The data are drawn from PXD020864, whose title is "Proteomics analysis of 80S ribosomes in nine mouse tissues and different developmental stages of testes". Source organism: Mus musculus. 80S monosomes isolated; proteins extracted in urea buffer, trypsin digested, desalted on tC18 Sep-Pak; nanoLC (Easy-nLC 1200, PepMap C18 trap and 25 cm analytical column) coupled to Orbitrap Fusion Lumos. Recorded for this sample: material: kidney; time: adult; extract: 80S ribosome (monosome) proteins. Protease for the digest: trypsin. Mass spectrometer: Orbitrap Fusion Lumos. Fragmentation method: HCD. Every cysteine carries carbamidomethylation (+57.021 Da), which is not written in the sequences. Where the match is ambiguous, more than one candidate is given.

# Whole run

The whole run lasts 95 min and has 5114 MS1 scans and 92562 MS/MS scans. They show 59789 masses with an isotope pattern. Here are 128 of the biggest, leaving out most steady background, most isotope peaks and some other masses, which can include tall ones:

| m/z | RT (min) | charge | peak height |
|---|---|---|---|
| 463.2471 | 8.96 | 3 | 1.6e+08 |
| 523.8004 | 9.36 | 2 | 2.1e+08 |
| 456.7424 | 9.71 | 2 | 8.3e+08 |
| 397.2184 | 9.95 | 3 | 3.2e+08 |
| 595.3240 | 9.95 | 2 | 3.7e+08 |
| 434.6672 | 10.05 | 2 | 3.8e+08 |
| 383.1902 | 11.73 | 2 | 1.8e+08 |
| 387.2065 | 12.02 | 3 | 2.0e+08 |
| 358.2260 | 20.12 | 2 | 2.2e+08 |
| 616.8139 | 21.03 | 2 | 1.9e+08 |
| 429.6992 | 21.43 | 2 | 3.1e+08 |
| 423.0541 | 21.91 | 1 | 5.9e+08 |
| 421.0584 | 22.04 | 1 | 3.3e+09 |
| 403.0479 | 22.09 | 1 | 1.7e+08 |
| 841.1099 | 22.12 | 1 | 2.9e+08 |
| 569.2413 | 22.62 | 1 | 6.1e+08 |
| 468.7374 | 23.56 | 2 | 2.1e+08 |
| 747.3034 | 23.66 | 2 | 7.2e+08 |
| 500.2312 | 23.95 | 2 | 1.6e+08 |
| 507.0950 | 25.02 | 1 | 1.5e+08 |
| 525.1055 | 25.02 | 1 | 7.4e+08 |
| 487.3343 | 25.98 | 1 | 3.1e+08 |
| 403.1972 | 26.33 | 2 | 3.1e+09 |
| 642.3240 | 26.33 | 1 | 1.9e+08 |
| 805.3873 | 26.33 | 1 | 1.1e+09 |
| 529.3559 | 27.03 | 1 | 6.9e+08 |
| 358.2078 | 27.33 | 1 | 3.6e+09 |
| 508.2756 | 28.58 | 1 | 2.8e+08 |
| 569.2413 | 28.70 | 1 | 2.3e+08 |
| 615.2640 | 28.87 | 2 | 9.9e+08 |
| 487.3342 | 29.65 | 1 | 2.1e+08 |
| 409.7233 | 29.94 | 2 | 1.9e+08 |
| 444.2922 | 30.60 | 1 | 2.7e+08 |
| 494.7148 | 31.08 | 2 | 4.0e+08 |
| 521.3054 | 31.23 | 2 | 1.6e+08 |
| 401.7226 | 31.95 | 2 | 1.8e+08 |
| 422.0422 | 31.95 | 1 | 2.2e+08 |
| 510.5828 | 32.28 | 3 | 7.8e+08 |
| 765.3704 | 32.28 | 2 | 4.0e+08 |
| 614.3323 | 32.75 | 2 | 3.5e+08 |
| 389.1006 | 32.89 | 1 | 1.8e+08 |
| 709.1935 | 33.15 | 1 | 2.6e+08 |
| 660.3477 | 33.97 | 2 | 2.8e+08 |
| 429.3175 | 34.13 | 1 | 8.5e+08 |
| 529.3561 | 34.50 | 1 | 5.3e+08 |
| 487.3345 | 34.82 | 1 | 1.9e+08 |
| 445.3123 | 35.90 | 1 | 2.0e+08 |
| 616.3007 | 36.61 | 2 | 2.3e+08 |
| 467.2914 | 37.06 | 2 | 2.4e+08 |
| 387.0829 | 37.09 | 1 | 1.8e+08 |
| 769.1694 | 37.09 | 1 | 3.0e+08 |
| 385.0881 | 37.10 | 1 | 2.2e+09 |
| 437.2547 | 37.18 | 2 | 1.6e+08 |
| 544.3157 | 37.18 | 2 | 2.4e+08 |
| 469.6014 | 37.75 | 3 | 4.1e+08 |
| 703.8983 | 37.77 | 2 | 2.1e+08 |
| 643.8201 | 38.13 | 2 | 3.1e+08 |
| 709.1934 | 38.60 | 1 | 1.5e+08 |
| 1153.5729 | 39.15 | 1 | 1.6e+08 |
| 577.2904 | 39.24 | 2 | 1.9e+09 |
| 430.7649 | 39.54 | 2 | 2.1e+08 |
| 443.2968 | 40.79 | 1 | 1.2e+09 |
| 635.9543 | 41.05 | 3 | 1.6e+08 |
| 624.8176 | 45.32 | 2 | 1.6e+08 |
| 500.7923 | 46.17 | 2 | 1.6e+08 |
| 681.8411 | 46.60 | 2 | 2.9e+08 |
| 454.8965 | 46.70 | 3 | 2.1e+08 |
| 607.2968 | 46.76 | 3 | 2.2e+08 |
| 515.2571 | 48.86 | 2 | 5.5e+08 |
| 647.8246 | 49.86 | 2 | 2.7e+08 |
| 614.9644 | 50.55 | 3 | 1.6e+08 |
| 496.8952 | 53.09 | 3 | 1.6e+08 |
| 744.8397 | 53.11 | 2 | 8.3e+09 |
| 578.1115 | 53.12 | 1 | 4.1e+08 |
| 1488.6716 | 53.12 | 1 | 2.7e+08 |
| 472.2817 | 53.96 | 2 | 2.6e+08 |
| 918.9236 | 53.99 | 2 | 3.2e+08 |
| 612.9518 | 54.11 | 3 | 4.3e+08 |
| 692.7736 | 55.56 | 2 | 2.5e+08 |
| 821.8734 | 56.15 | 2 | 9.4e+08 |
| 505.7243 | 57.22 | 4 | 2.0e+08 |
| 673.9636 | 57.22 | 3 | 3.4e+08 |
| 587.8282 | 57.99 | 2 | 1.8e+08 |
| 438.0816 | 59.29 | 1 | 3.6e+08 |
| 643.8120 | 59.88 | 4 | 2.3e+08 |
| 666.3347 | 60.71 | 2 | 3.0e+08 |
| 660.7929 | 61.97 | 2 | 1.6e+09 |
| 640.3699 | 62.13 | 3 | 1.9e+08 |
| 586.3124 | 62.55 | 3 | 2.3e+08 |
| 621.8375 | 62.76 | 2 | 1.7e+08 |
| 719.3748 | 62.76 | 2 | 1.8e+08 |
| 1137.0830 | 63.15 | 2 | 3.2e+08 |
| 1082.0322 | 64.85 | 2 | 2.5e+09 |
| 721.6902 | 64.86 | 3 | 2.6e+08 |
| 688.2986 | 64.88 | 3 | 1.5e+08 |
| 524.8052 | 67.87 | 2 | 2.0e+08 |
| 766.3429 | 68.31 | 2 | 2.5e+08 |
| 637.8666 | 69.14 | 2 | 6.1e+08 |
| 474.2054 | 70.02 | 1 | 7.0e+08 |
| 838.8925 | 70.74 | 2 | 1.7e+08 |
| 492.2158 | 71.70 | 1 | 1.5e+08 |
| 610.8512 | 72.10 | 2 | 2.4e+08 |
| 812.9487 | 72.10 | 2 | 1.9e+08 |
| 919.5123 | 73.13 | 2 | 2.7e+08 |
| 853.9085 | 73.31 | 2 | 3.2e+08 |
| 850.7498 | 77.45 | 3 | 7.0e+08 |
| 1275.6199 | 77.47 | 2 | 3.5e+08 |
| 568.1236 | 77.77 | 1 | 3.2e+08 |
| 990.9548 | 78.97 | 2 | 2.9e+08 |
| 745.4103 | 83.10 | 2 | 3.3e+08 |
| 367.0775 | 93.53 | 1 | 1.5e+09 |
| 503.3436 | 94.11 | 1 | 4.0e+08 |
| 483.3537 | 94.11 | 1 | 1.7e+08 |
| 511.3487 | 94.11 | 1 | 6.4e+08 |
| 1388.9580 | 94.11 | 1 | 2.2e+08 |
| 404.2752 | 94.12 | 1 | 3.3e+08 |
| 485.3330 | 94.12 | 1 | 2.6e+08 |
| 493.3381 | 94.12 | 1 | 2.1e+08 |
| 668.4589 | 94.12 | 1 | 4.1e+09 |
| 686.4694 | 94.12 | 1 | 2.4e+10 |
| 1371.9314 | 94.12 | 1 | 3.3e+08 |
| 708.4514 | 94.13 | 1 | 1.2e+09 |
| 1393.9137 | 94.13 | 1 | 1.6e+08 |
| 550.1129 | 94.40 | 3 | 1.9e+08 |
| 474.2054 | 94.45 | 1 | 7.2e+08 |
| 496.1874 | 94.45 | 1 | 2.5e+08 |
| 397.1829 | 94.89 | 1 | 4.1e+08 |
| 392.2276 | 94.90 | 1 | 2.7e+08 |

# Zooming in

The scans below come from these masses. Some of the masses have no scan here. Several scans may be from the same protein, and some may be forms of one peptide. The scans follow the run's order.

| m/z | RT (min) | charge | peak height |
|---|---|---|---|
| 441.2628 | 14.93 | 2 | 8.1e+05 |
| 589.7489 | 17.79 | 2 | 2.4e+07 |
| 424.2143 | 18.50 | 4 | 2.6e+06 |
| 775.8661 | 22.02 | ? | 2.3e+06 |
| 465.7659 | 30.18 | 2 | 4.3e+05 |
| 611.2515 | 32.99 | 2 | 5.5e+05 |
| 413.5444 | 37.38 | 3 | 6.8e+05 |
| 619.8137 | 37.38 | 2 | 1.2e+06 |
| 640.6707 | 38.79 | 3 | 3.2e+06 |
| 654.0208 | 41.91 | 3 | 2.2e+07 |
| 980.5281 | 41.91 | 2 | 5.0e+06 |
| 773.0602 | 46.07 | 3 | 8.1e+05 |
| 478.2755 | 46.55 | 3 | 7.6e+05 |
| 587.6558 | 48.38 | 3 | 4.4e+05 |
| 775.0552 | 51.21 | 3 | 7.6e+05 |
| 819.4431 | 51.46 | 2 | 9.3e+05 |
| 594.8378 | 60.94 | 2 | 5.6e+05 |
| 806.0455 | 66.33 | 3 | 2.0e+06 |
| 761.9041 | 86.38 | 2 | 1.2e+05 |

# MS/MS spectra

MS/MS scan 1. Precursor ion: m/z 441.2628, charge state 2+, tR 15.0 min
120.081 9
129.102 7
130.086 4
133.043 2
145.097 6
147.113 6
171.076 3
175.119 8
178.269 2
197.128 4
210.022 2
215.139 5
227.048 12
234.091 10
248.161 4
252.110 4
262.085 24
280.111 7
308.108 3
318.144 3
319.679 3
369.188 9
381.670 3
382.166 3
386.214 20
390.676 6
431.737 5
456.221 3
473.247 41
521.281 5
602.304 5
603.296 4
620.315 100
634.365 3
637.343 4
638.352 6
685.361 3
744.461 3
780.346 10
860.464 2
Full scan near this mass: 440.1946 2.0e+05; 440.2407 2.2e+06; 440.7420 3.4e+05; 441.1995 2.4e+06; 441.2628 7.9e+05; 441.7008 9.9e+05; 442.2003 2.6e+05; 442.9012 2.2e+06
Proposed peptide: HNLGVLTK (confidence 90%)
Source protein: H-2 class II histocompatibility antigen, A-B alpha chain (H2-Aa, P14434)
Peak assignments: 129.102 y1-H2O; 147.113 y1; 521.281 b5; 248.161 y2; 252.110 b2; 130.086 y1-NH3; 634.365 b6; 744.461 y7
Apparently also in the isolation window: TCFSPNR [z=2] - 175.119 y1; 262.085 b2; 386.214 y3; 473.247 y4; 620.315 y5; 780.346 y6

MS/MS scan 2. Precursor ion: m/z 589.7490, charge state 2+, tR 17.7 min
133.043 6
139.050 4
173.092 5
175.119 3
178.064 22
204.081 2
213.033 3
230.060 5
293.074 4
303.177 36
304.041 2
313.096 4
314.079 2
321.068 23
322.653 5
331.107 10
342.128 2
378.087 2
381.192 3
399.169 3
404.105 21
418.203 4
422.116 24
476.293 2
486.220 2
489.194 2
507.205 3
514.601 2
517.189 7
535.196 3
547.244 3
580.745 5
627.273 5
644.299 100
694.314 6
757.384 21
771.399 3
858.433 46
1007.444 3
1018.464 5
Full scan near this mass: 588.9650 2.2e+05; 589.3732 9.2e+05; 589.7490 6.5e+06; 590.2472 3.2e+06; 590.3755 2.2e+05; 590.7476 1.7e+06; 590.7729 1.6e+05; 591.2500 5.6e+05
Proposed peptide: CCTLPEDQR (confidence 99%)
Source protein: Albumin (Alb, P07724)
Peak assignments: 644.299 y5; 858.433 y7; 303.177 y2; 422.116 b3; 321.068 b2; 404.105 b3-H2O; 757.384 y6; 517.189 b4-H2O; 133.043 a1; 1018.464 y8; 580.745 prec-H2O++; 627.273 y5-NH3; 322.653 y5++; 418.203 y3; 293.074 a2; 175.119 y1; 507.205 a4; 535.196 b4; 547.244 y4; 342.128 int PED

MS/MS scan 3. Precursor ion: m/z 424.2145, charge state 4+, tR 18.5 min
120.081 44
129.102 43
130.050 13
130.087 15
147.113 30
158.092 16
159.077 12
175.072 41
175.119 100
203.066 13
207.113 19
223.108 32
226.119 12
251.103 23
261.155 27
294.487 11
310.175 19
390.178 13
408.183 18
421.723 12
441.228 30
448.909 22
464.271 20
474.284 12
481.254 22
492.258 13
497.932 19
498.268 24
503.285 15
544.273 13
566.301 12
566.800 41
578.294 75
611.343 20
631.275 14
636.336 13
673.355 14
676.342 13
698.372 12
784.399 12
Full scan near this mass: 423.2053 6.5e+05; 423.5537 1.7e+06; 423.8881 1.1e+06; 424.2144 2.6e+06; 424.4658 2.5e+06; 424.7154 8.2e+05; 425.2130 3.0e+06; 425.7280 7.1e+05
Proposed peptide: DSFGIRHPSGHLENK (confidence 99%)
Source protein: Alpha-aminoadipic semialdehyde synthase, mitochondrial (Aass, Q99K67)
Peak assignments: 120.081 imm(F); 129.102 y1-H2O; 175.072 a2; 441.228 y8++; 147.113 y1; 261.155 y2; 498.268 y13+++ M+1; 448.909 y12+++; 464.271 int GIRH; 497.932 y13+++; 130.087 y1-NH3; 503.285 y4; 203.066 b2; 676.342 b6; 492.258 int PSGHL; 784.399 y7; 474.284 int FGIR; 294.487 y8+++

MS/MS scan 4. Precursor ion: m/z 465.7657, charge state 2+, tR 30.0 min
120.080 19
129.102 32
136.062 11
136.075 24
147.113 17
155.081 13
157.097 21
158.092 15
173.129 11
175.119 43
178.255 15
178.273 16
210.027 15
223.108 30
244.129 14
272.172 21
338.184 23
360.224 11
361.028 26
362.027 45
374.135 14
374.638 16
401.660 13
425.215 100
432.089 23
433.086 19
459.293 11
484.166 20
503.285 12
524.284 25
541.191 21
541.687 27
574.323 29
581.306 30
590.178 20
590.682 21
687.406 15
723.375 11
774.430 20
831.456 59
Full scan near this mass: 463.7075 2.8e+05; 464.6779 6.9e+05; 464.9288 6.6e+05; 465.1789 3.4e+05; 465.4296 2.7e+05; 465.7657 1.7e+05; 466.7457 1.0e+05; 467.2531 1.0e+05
Proposed peptide: VGSLDVNVK (confidence 99%)
Source protein: AHNAK nucleoprotein (Ahnak, E9Q616)
Peak assignments: 831.456 y8; 129.102 a2; 574.323 y5; 157.097 b2; 774.430 y7; 147.113 y1; 687.406 y6; 244.129 b3; 459.293 y4; 360.224 y3

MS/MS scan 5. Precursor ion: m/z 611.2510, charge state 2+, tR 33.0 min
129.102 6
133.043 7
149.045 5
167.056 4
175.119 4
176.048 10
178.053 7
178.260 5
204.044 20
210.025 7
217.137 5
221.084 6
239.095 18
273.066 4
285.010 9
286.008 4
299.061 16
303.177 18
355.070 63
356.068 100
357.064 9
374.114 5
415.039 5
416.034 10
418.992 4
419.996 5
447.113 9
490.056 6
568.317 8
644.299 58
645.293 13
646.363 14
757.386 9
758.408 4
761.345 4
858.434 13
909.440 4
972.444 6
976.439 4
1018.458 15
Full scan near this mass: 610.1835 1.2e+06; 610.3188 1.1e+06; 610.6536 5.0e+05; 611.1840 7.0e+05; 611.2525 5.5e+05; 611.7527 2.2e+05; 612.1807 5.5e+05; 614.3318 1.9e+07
Relative to scan 2, this peptide measures about 43.00 Da heavier. The peaks in common include that scan's y1, y2, y5, y6, y7 and y8.
Proposed peptide: [Carbamyl]-CCTLPEDQR (confidence 90%)
Source protein: Albumin (Alb, P07724)
Peak assignments: 644.299 y5; 204.044 b1; 303.177 y2; 1018.458 y8; 858.434 y7; 176.048 a1; 757.386 y6; 447.113 b3-H2O; 133.043 imm(C(cam)); 175.119 y1

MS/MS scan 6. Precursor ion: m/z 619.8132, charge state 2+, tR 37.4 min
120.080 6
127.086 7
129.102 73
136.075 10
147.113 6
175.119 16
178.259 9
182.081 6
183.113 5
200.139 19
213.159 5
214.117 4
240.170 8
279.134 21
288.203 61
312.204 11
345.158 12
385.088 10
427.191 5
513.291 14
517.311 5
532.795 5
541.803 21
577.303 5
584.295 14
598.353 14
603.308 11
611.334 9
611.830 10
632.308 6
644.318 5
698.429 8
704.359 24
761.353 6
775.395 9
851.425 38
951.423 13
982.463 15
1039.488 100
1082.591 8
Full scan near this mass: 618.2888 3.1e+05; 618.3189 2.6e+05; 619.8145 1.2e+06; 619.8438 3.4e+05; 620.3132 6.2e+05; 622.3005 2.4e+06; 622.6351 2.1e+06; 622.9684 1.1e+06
Proposed peptide: AKGMFTAEDLR (confidence 99%)
Source protein: V-type proton ATPase subunit F (Atp6v1f, Q9D1K2)
Peak assignments: 1039.488 y9; 288.203 y2; 851.425 y7; 704.359 y6; 200.139 b2; 175.119 y1; 982.463 y8; 584.295 y10++; 951.423 b9; 603.308 y5; 120.080 imm(F); 183.113 b2-NH3

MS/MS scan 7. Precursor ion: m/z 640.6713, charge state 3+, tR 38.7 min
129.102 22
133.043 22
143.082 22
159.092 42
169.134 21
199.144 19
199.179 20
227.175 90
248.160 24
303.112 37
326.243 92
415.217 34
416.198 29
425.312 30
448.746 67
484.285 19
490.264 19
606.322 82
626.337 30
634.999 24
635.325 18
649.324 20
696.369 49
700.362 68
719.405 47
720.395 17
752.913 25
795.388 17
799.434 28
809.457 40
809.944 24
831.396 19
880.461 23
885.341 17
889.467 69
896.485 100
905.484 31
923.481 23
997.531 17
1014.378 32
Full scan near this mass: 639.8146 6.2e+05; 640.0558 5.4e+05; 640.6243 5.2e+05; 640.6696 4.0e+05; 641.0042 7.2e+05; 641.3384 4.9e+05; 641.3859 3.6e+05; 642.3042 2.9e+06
Proposed peptide: [Carbamyl]-VCLLHEKTPVSEHVTK (confidence 85%); alternatively something unlisted (confidence 15%)
Source protein: Albumin (Alb, P07724)
Peak assignments: 896.485 y8; 227.175 int LL; 889.467 y15++; 700.362 y6; 448.746 y8++; 696.369 y12++; 809.457 y14++; 303.112 b2; 416.198 b3; 799.434 y7; 752.913 y13++; 634.999 prec-NH3+++; 248.160 y2; 923.481 b7; 880.461 y15-H2O++; 129.102 y1-H2O; 143.082 b1; 133.043 imm(C(cam)); 199.179 int LL-CO; 484.285 y4; 490.264 y9-H2O++; 997.531 y9; 795.388 b6

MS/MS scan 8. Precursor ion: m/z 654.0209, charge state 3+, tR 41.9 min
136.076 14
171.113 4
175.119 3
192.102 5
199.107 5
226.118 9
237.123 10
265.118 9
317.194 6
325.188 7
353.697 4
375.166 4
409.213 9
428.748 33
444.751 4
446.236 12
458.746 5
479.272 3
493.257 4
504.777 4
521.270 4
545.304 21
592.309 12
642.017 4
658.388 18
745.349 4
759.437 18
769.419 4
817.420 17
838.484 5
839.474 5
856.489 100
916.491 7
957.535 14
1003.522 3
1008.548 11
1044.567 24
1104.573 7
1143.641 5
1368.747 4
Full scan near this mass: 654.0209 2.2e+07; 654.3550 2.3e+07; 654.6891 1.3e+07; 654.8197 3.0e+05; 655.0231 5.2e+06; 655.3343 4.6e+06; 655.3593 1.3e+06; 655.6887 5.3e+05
Proposed peptide: YTQKAPQVSTPTLVEAAR (confidence 99%)
Source protein: Albumin (Alb, P07724)
Peak assignments: 856.489 y8; 428.748 y8++; 1044.567 y10; 545.304 y5; 658.388 y6; 759.437 y7; 817.420 b7; 136.076 imm(Y); 957.535 y9; 592.309 b5; 446.236 y4; 237.123 a2; 265.118 b2; 226.118 int PQ; 409.213 b7++; 916.491 b8; 325.188 int PQV; 1104.573 b10; 317.194 y3; 458.746 b8++; 199.107 int TP; 1143.641 y11; 838.484 y8-H2O; 171.113 int TP-CO; 521.270 b4; 375.166 b3-H2O; 493.257 b9-H2O++; 1368.747 y13; 479.272 y9++; 175.119 y1; 1003.522 b9

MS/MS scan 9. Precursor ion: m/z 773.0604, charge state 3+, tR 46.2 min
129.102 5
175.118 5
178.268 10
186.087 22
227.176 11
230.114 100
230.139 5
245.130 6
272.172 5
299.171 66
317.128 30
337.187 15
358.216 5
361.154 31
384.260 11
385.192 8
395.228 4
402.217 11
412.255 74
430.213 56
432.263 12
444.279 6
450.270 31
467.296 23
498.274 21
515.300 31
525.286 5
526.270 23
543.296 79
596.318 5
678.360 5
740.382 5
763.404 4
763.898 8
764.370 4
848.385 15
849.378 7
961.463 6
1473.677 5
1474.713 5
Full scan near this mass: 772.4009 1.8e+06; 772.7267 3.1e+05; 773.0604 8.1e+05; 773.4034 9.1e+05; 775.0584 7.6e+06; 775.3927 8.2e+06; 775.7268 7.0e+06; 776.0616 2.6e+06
Proposed peptide: LLALGHHTPFMHLGMAHNYR via the M+1 peak (confidence 85%); alternatively something unlisted (confidence 15%)
Source protein: Alpha-aminoadipic semialdehyde synthase, mitochondrial (Aass, Q99K67)
Peak assignments: 848.385 y7; 227.176 b2; 763.898 b14++ M+1; 961.463 y8; 678.360 b12++; 175.118 y1; 1473.677 y12; 763.404 b14++

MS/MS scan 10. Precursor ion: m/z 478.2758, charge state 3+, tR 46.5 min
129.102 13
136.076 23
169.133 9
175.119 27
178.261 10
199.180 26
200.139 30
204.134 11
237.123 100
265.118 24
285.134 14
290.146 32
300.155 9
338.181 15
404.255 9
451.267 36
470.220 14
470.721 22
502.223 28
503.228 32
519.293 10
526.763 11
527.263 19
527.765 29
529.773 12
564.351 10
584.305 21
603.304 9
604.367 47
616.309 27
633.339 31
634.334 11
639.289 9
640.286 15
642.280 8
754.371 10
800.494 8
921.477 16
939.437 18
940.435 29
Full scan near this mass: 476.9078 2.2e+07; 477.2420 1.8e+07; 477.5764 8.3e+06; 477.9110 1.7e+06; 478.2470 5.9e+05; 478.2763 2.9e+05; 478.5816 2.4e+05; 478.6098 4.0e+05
Proposed peptide: KYNINPVSLTVGK (confidence 90%)
Source protein: Alpha-aminoadipic semialdehyde synthase, mitochondrial (Aass, Q99K67)
Peak assignments: 604.367 y6; 633.339 b5; 616.309 b5-NH3; 136.076 imm(Y); 129.102 y1-H2O; 204.134 y2; 519.293 b4; 404.255 y4; 800.494 y8

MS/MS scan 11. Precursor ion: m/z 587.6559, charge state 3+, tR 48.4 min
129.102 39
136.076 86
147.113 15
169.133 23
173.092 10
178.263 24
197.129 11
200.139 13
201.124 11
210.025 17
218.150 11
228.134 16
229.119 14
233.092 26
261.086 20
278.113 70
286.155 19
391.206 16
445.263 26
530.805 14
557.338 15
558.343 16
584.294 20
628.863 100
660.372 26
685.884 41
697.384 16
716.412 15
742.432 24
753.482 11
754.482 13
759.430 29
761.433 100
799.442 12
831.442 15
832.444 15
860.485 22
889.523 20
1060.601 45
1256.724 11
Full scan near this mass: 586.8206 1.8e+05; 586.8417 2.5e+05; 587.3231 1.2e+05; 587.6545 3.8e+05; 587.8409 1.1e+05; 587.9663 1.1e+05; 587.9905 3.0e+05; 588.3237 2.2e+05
Proposed peptide: YNINPVSLTVGKQEAK (confidence 99%)
Source protein: Alpha-aminoadipic semialdehyde synthase, mitochondrial (Aass, Q99K67)
Peak assignments: 628.863 y12++; 136.076 imm(Y); 278.113 b2; 1060.601 y10; 685.884 y13++; 129.102 y1-H2O; 759.430 y7; 660.372 y6; 742.432 y14++; 169.133 int PV-CO; 860.485 y8; 261.086 b2-NH3; 228.134 int NI; 147.113 y1; 530.805 y10++; 200.139 y2-H2O; 799.442 y15++; 1256.724 y12; 218.150 y2; 201.124 y2-NH3; 197.129 int PV

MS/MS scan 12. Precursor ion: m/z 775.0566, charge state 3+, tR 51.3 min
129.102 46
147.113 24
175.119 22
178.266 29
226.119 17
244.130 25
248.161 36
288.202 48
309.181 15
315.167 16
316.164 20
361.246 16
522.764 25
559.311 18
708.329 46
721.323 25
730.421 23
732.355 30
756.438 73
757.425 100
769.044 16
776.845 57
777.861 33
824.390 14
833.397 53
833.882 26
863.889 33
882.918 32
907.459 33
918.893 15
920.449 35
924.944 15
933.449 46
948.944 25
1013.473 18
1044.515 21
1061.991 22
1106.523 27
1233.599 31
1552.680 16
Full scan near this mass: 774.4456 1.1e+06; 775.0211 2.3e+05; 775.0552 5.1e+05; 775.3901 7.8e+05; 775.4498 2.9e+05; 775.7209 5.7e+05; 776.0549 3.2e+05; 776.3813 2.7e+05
Proposed peptide: LTDKTVIGCSGFHGDCLTLTK (confidence 90%)
Source protein: Proteasome subunit beta type-1 (Psmb1, O09061)
Peak assignments: 776.845 y14++; 833.397 y15++; 129.102 y1-H2O; 933.449 y17++; 248.161 y2; 907.459 y8; 882.918 y16++; 522.764 y9++; 147.113 y1; 1044.515 y9; 559.311 b5; 769.044 prec-H2O+++; 1552.680 y14; 361.246 y3; 924.944 y17-NH3++; 824.390 y15-H2O++

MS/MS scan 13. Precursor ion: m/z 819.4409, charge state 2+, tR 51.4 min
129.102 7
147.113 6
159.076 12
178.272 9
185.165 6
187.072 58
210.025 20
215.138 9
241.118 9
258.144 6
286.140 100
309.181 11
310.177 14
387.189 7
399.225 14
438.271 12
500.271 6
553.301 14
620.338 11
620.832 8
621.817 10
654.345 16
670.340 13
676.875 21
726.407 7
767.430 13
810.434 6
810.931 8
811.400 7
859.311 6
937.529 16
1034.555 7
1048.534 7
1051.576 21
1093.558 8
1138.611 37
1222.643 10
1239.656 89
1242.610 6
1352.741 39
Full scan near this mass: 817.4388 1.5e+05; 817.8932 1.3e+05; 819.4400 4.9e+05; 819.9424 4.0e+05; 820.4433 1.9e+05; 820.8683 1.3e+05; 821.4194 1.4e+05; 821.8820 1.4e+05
Proposed peptide: DAVITSNGLLTDKYK (confidence 99%)
Source protein: Alpha-aminoadipic semialdehyde synthase, mitochondrial (Aass, Q99K67)
Peak assignments: 286.140 b3; 1239.656 y11; 187.072 b2; 1352.741 y12; 1138.611 y10; 1051.576 y9; 676.875 y12++; 937.529 y8; 654.345 y5; 310.177 y2; 399.225 b4; 553.301 y4; 767.430 y6; 159.076 a2; 438.271 y3; 620.338 y11++; 215.138 int IT; 810.931 prec-NH3++; 726.407 y13++; 129.102 y1-H2O; 1034.555 y9-NH3; 500.271 b5; 258.144 a3; 147.113 y1; 810.434 prec-H2O++

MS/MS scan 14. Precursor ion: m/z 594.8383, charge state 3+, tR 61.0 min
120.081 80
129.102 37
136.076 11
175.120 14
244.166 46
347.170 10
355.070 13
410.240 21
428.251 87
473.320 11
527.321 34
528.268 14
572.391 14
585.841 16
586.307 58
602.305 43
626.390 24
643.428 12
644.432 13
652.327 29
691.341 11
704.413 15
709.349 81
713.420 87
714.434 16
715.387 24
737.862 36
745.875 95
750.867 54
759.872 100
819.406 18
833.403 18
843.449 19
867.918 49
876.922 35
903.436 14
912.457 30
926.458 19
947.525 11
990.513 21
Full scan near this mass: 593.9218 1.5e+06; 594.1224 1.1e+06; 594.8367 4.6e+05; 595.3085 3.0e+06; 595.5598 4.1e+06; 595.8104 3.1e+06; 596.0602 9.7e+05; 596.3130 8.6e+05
Proposed peptide: unknown

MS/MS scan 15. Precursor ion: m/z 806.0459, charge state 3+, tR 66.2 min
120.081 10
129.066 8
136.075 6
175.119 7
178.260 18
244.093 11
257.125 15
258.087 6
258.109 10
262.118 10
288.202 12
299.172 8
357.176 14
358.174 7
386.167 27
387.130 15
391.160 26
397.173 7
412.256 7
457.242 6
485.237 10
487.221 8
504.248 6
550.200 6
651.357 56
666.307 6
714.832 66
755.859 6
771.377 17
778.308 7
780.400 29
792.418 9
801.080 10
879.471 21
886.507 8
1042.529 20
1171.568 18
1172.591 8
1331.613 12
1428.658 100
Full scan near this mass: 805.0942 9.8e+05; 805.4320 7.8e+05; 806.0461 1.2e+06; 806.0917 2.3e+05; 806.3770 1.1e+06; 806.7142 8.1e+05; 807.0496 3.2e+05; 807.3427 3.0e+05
Proposed peptide: GAQEVFNELPCEYVEPHELR (confidence 99%)
Source protein: Alpha-aminoadipic semialdehyde synthase, mitochondrial (Aass, Q99K67)
Peak assignments: 1428.658 y11; 714.832 y11++; 651.357 y5; 780.400 y6; 386.167 b4; 391.160 int FNE; 879.471 y7; 1042.529 y8; 1171.568 y9; 771.377 y12++; 257.125 b3; 387.130 int PCE; 357.176 int QEV; 1331.613 y10; 288.202 y2; 244.093 int NE; 120.081 imm(F); 485.237 b5; 258.109 int QE; 262.118 int FN; 129.066 b2; 175.119 y1; 358.174 a4; 778.308 int PCEYVE; 550.200 int PCEY; 504.248 int QEVF; 457.242 a5; 666.307 y10++; 136.075 imm(Y)

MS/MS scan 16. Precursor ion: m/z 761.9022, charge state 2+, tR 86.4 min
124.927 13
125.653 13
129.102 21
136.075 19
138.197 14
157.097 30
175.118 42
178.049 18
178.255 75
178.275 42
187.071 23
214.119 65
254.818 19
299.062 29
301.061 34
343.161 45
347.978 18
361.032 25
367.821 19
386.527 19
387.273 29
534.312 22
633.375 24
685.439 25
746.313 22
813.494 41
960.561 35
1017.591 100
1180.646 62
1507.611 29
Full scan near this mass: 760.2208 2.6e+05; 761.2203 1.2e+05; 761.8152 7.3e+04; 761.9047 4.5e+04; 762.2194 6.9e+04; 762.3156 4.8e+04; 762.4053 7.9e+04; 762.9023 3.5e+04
Proposed peptide: [Carbamyl]-LGEYGFQNAILVR (confidence 65%); alternatively [Carbamyl]-LGEYGFQNALIVR (confidence 25%); alternatively something unlisted (confidence 10%)
Mass alone cannot separate the I and L versions.
Source protein: Albumin (Alb, P07724)
Peak assignments (first sequence): 1017.591 y9; 214.119 b2; 1180.646 y10; 343.161 b3; 175.118 y1; 813.494 y7; 960.561 y8; 157.097 b1; 387.273 y3; 685.439 y6; 187.071 int GE; 129.102 a1; 136.075 imm(Y)

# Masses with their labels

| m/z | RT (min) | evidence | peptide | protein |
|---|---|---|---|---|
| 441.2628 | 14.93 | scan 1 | HNLGVLTK | H2-Aa |
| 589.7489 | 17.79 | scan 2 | CCTLPEDQR | Alb |
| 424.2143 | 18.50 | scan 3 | DSFGIRHPSGHLENK | Aass |
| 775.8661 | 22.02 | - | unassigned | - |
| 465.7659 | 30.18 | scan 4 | VGSLDVNVK | Ahnak |
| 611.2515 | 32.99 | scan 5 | [Carbamyl]-CCTLPEDQR | Alb |
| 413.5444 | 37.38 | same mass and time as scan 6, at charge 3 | AKGMFTAEDLR | Atp6v1f |
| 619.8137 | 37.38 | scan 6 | AKGMFTAEDLR | Atp6v1f |
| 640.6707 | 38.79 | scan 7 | [Carbamyl]-VCLLHEKTPVSEHVTK | Alb |
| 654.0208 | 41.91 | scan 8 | YTQKAPQVSTPTLVEAAR | Alb |
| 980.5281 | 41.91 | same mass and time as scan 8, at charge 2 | YTQKAPQVSTPTLVEAAR | Alb |
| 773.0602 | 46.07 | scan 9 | LLALGHHTPFMHLGMAHNYR via the M+1 peak | Aass |
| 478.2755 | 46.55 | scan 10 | KYNINPVSLTVGK | Aass |
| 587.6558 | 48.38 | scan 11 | YNINPVSLTVGKQEAK | Aass |
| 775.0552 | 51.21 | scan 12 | LTDKTVIGCSGFHGDCLTLTK | Psmb1 |
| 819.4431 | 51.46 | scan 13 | DAVITSNGLLTDKYK | Aass |
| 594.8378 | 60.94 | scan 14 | unassigned | - |
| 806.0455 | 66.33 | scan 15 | GAQEVFNELPCEYVEPHELR | Aass |
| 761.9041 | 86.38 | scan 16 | [Carbamyl]-LGEYGFQNAILVR (I or L uncertain) | Alb |

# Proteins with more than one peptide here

- Scans 2, 5, 7, 8 and 16: 4 peptides of Albumin (Alb, P07724). These scans cover residues 422-452, 461-469 and 484-499 of its 608 residues.
- Scans 3, 9, 10, 11, 13 and 15: 6 peptides of Alpha-aminoadipic semialdehyde synthase, mitochondrial (Aass, Q99K67). These scans cover residues 170-189, 230-249, 446-460, 523-539 and 840-854 of its 926 residues.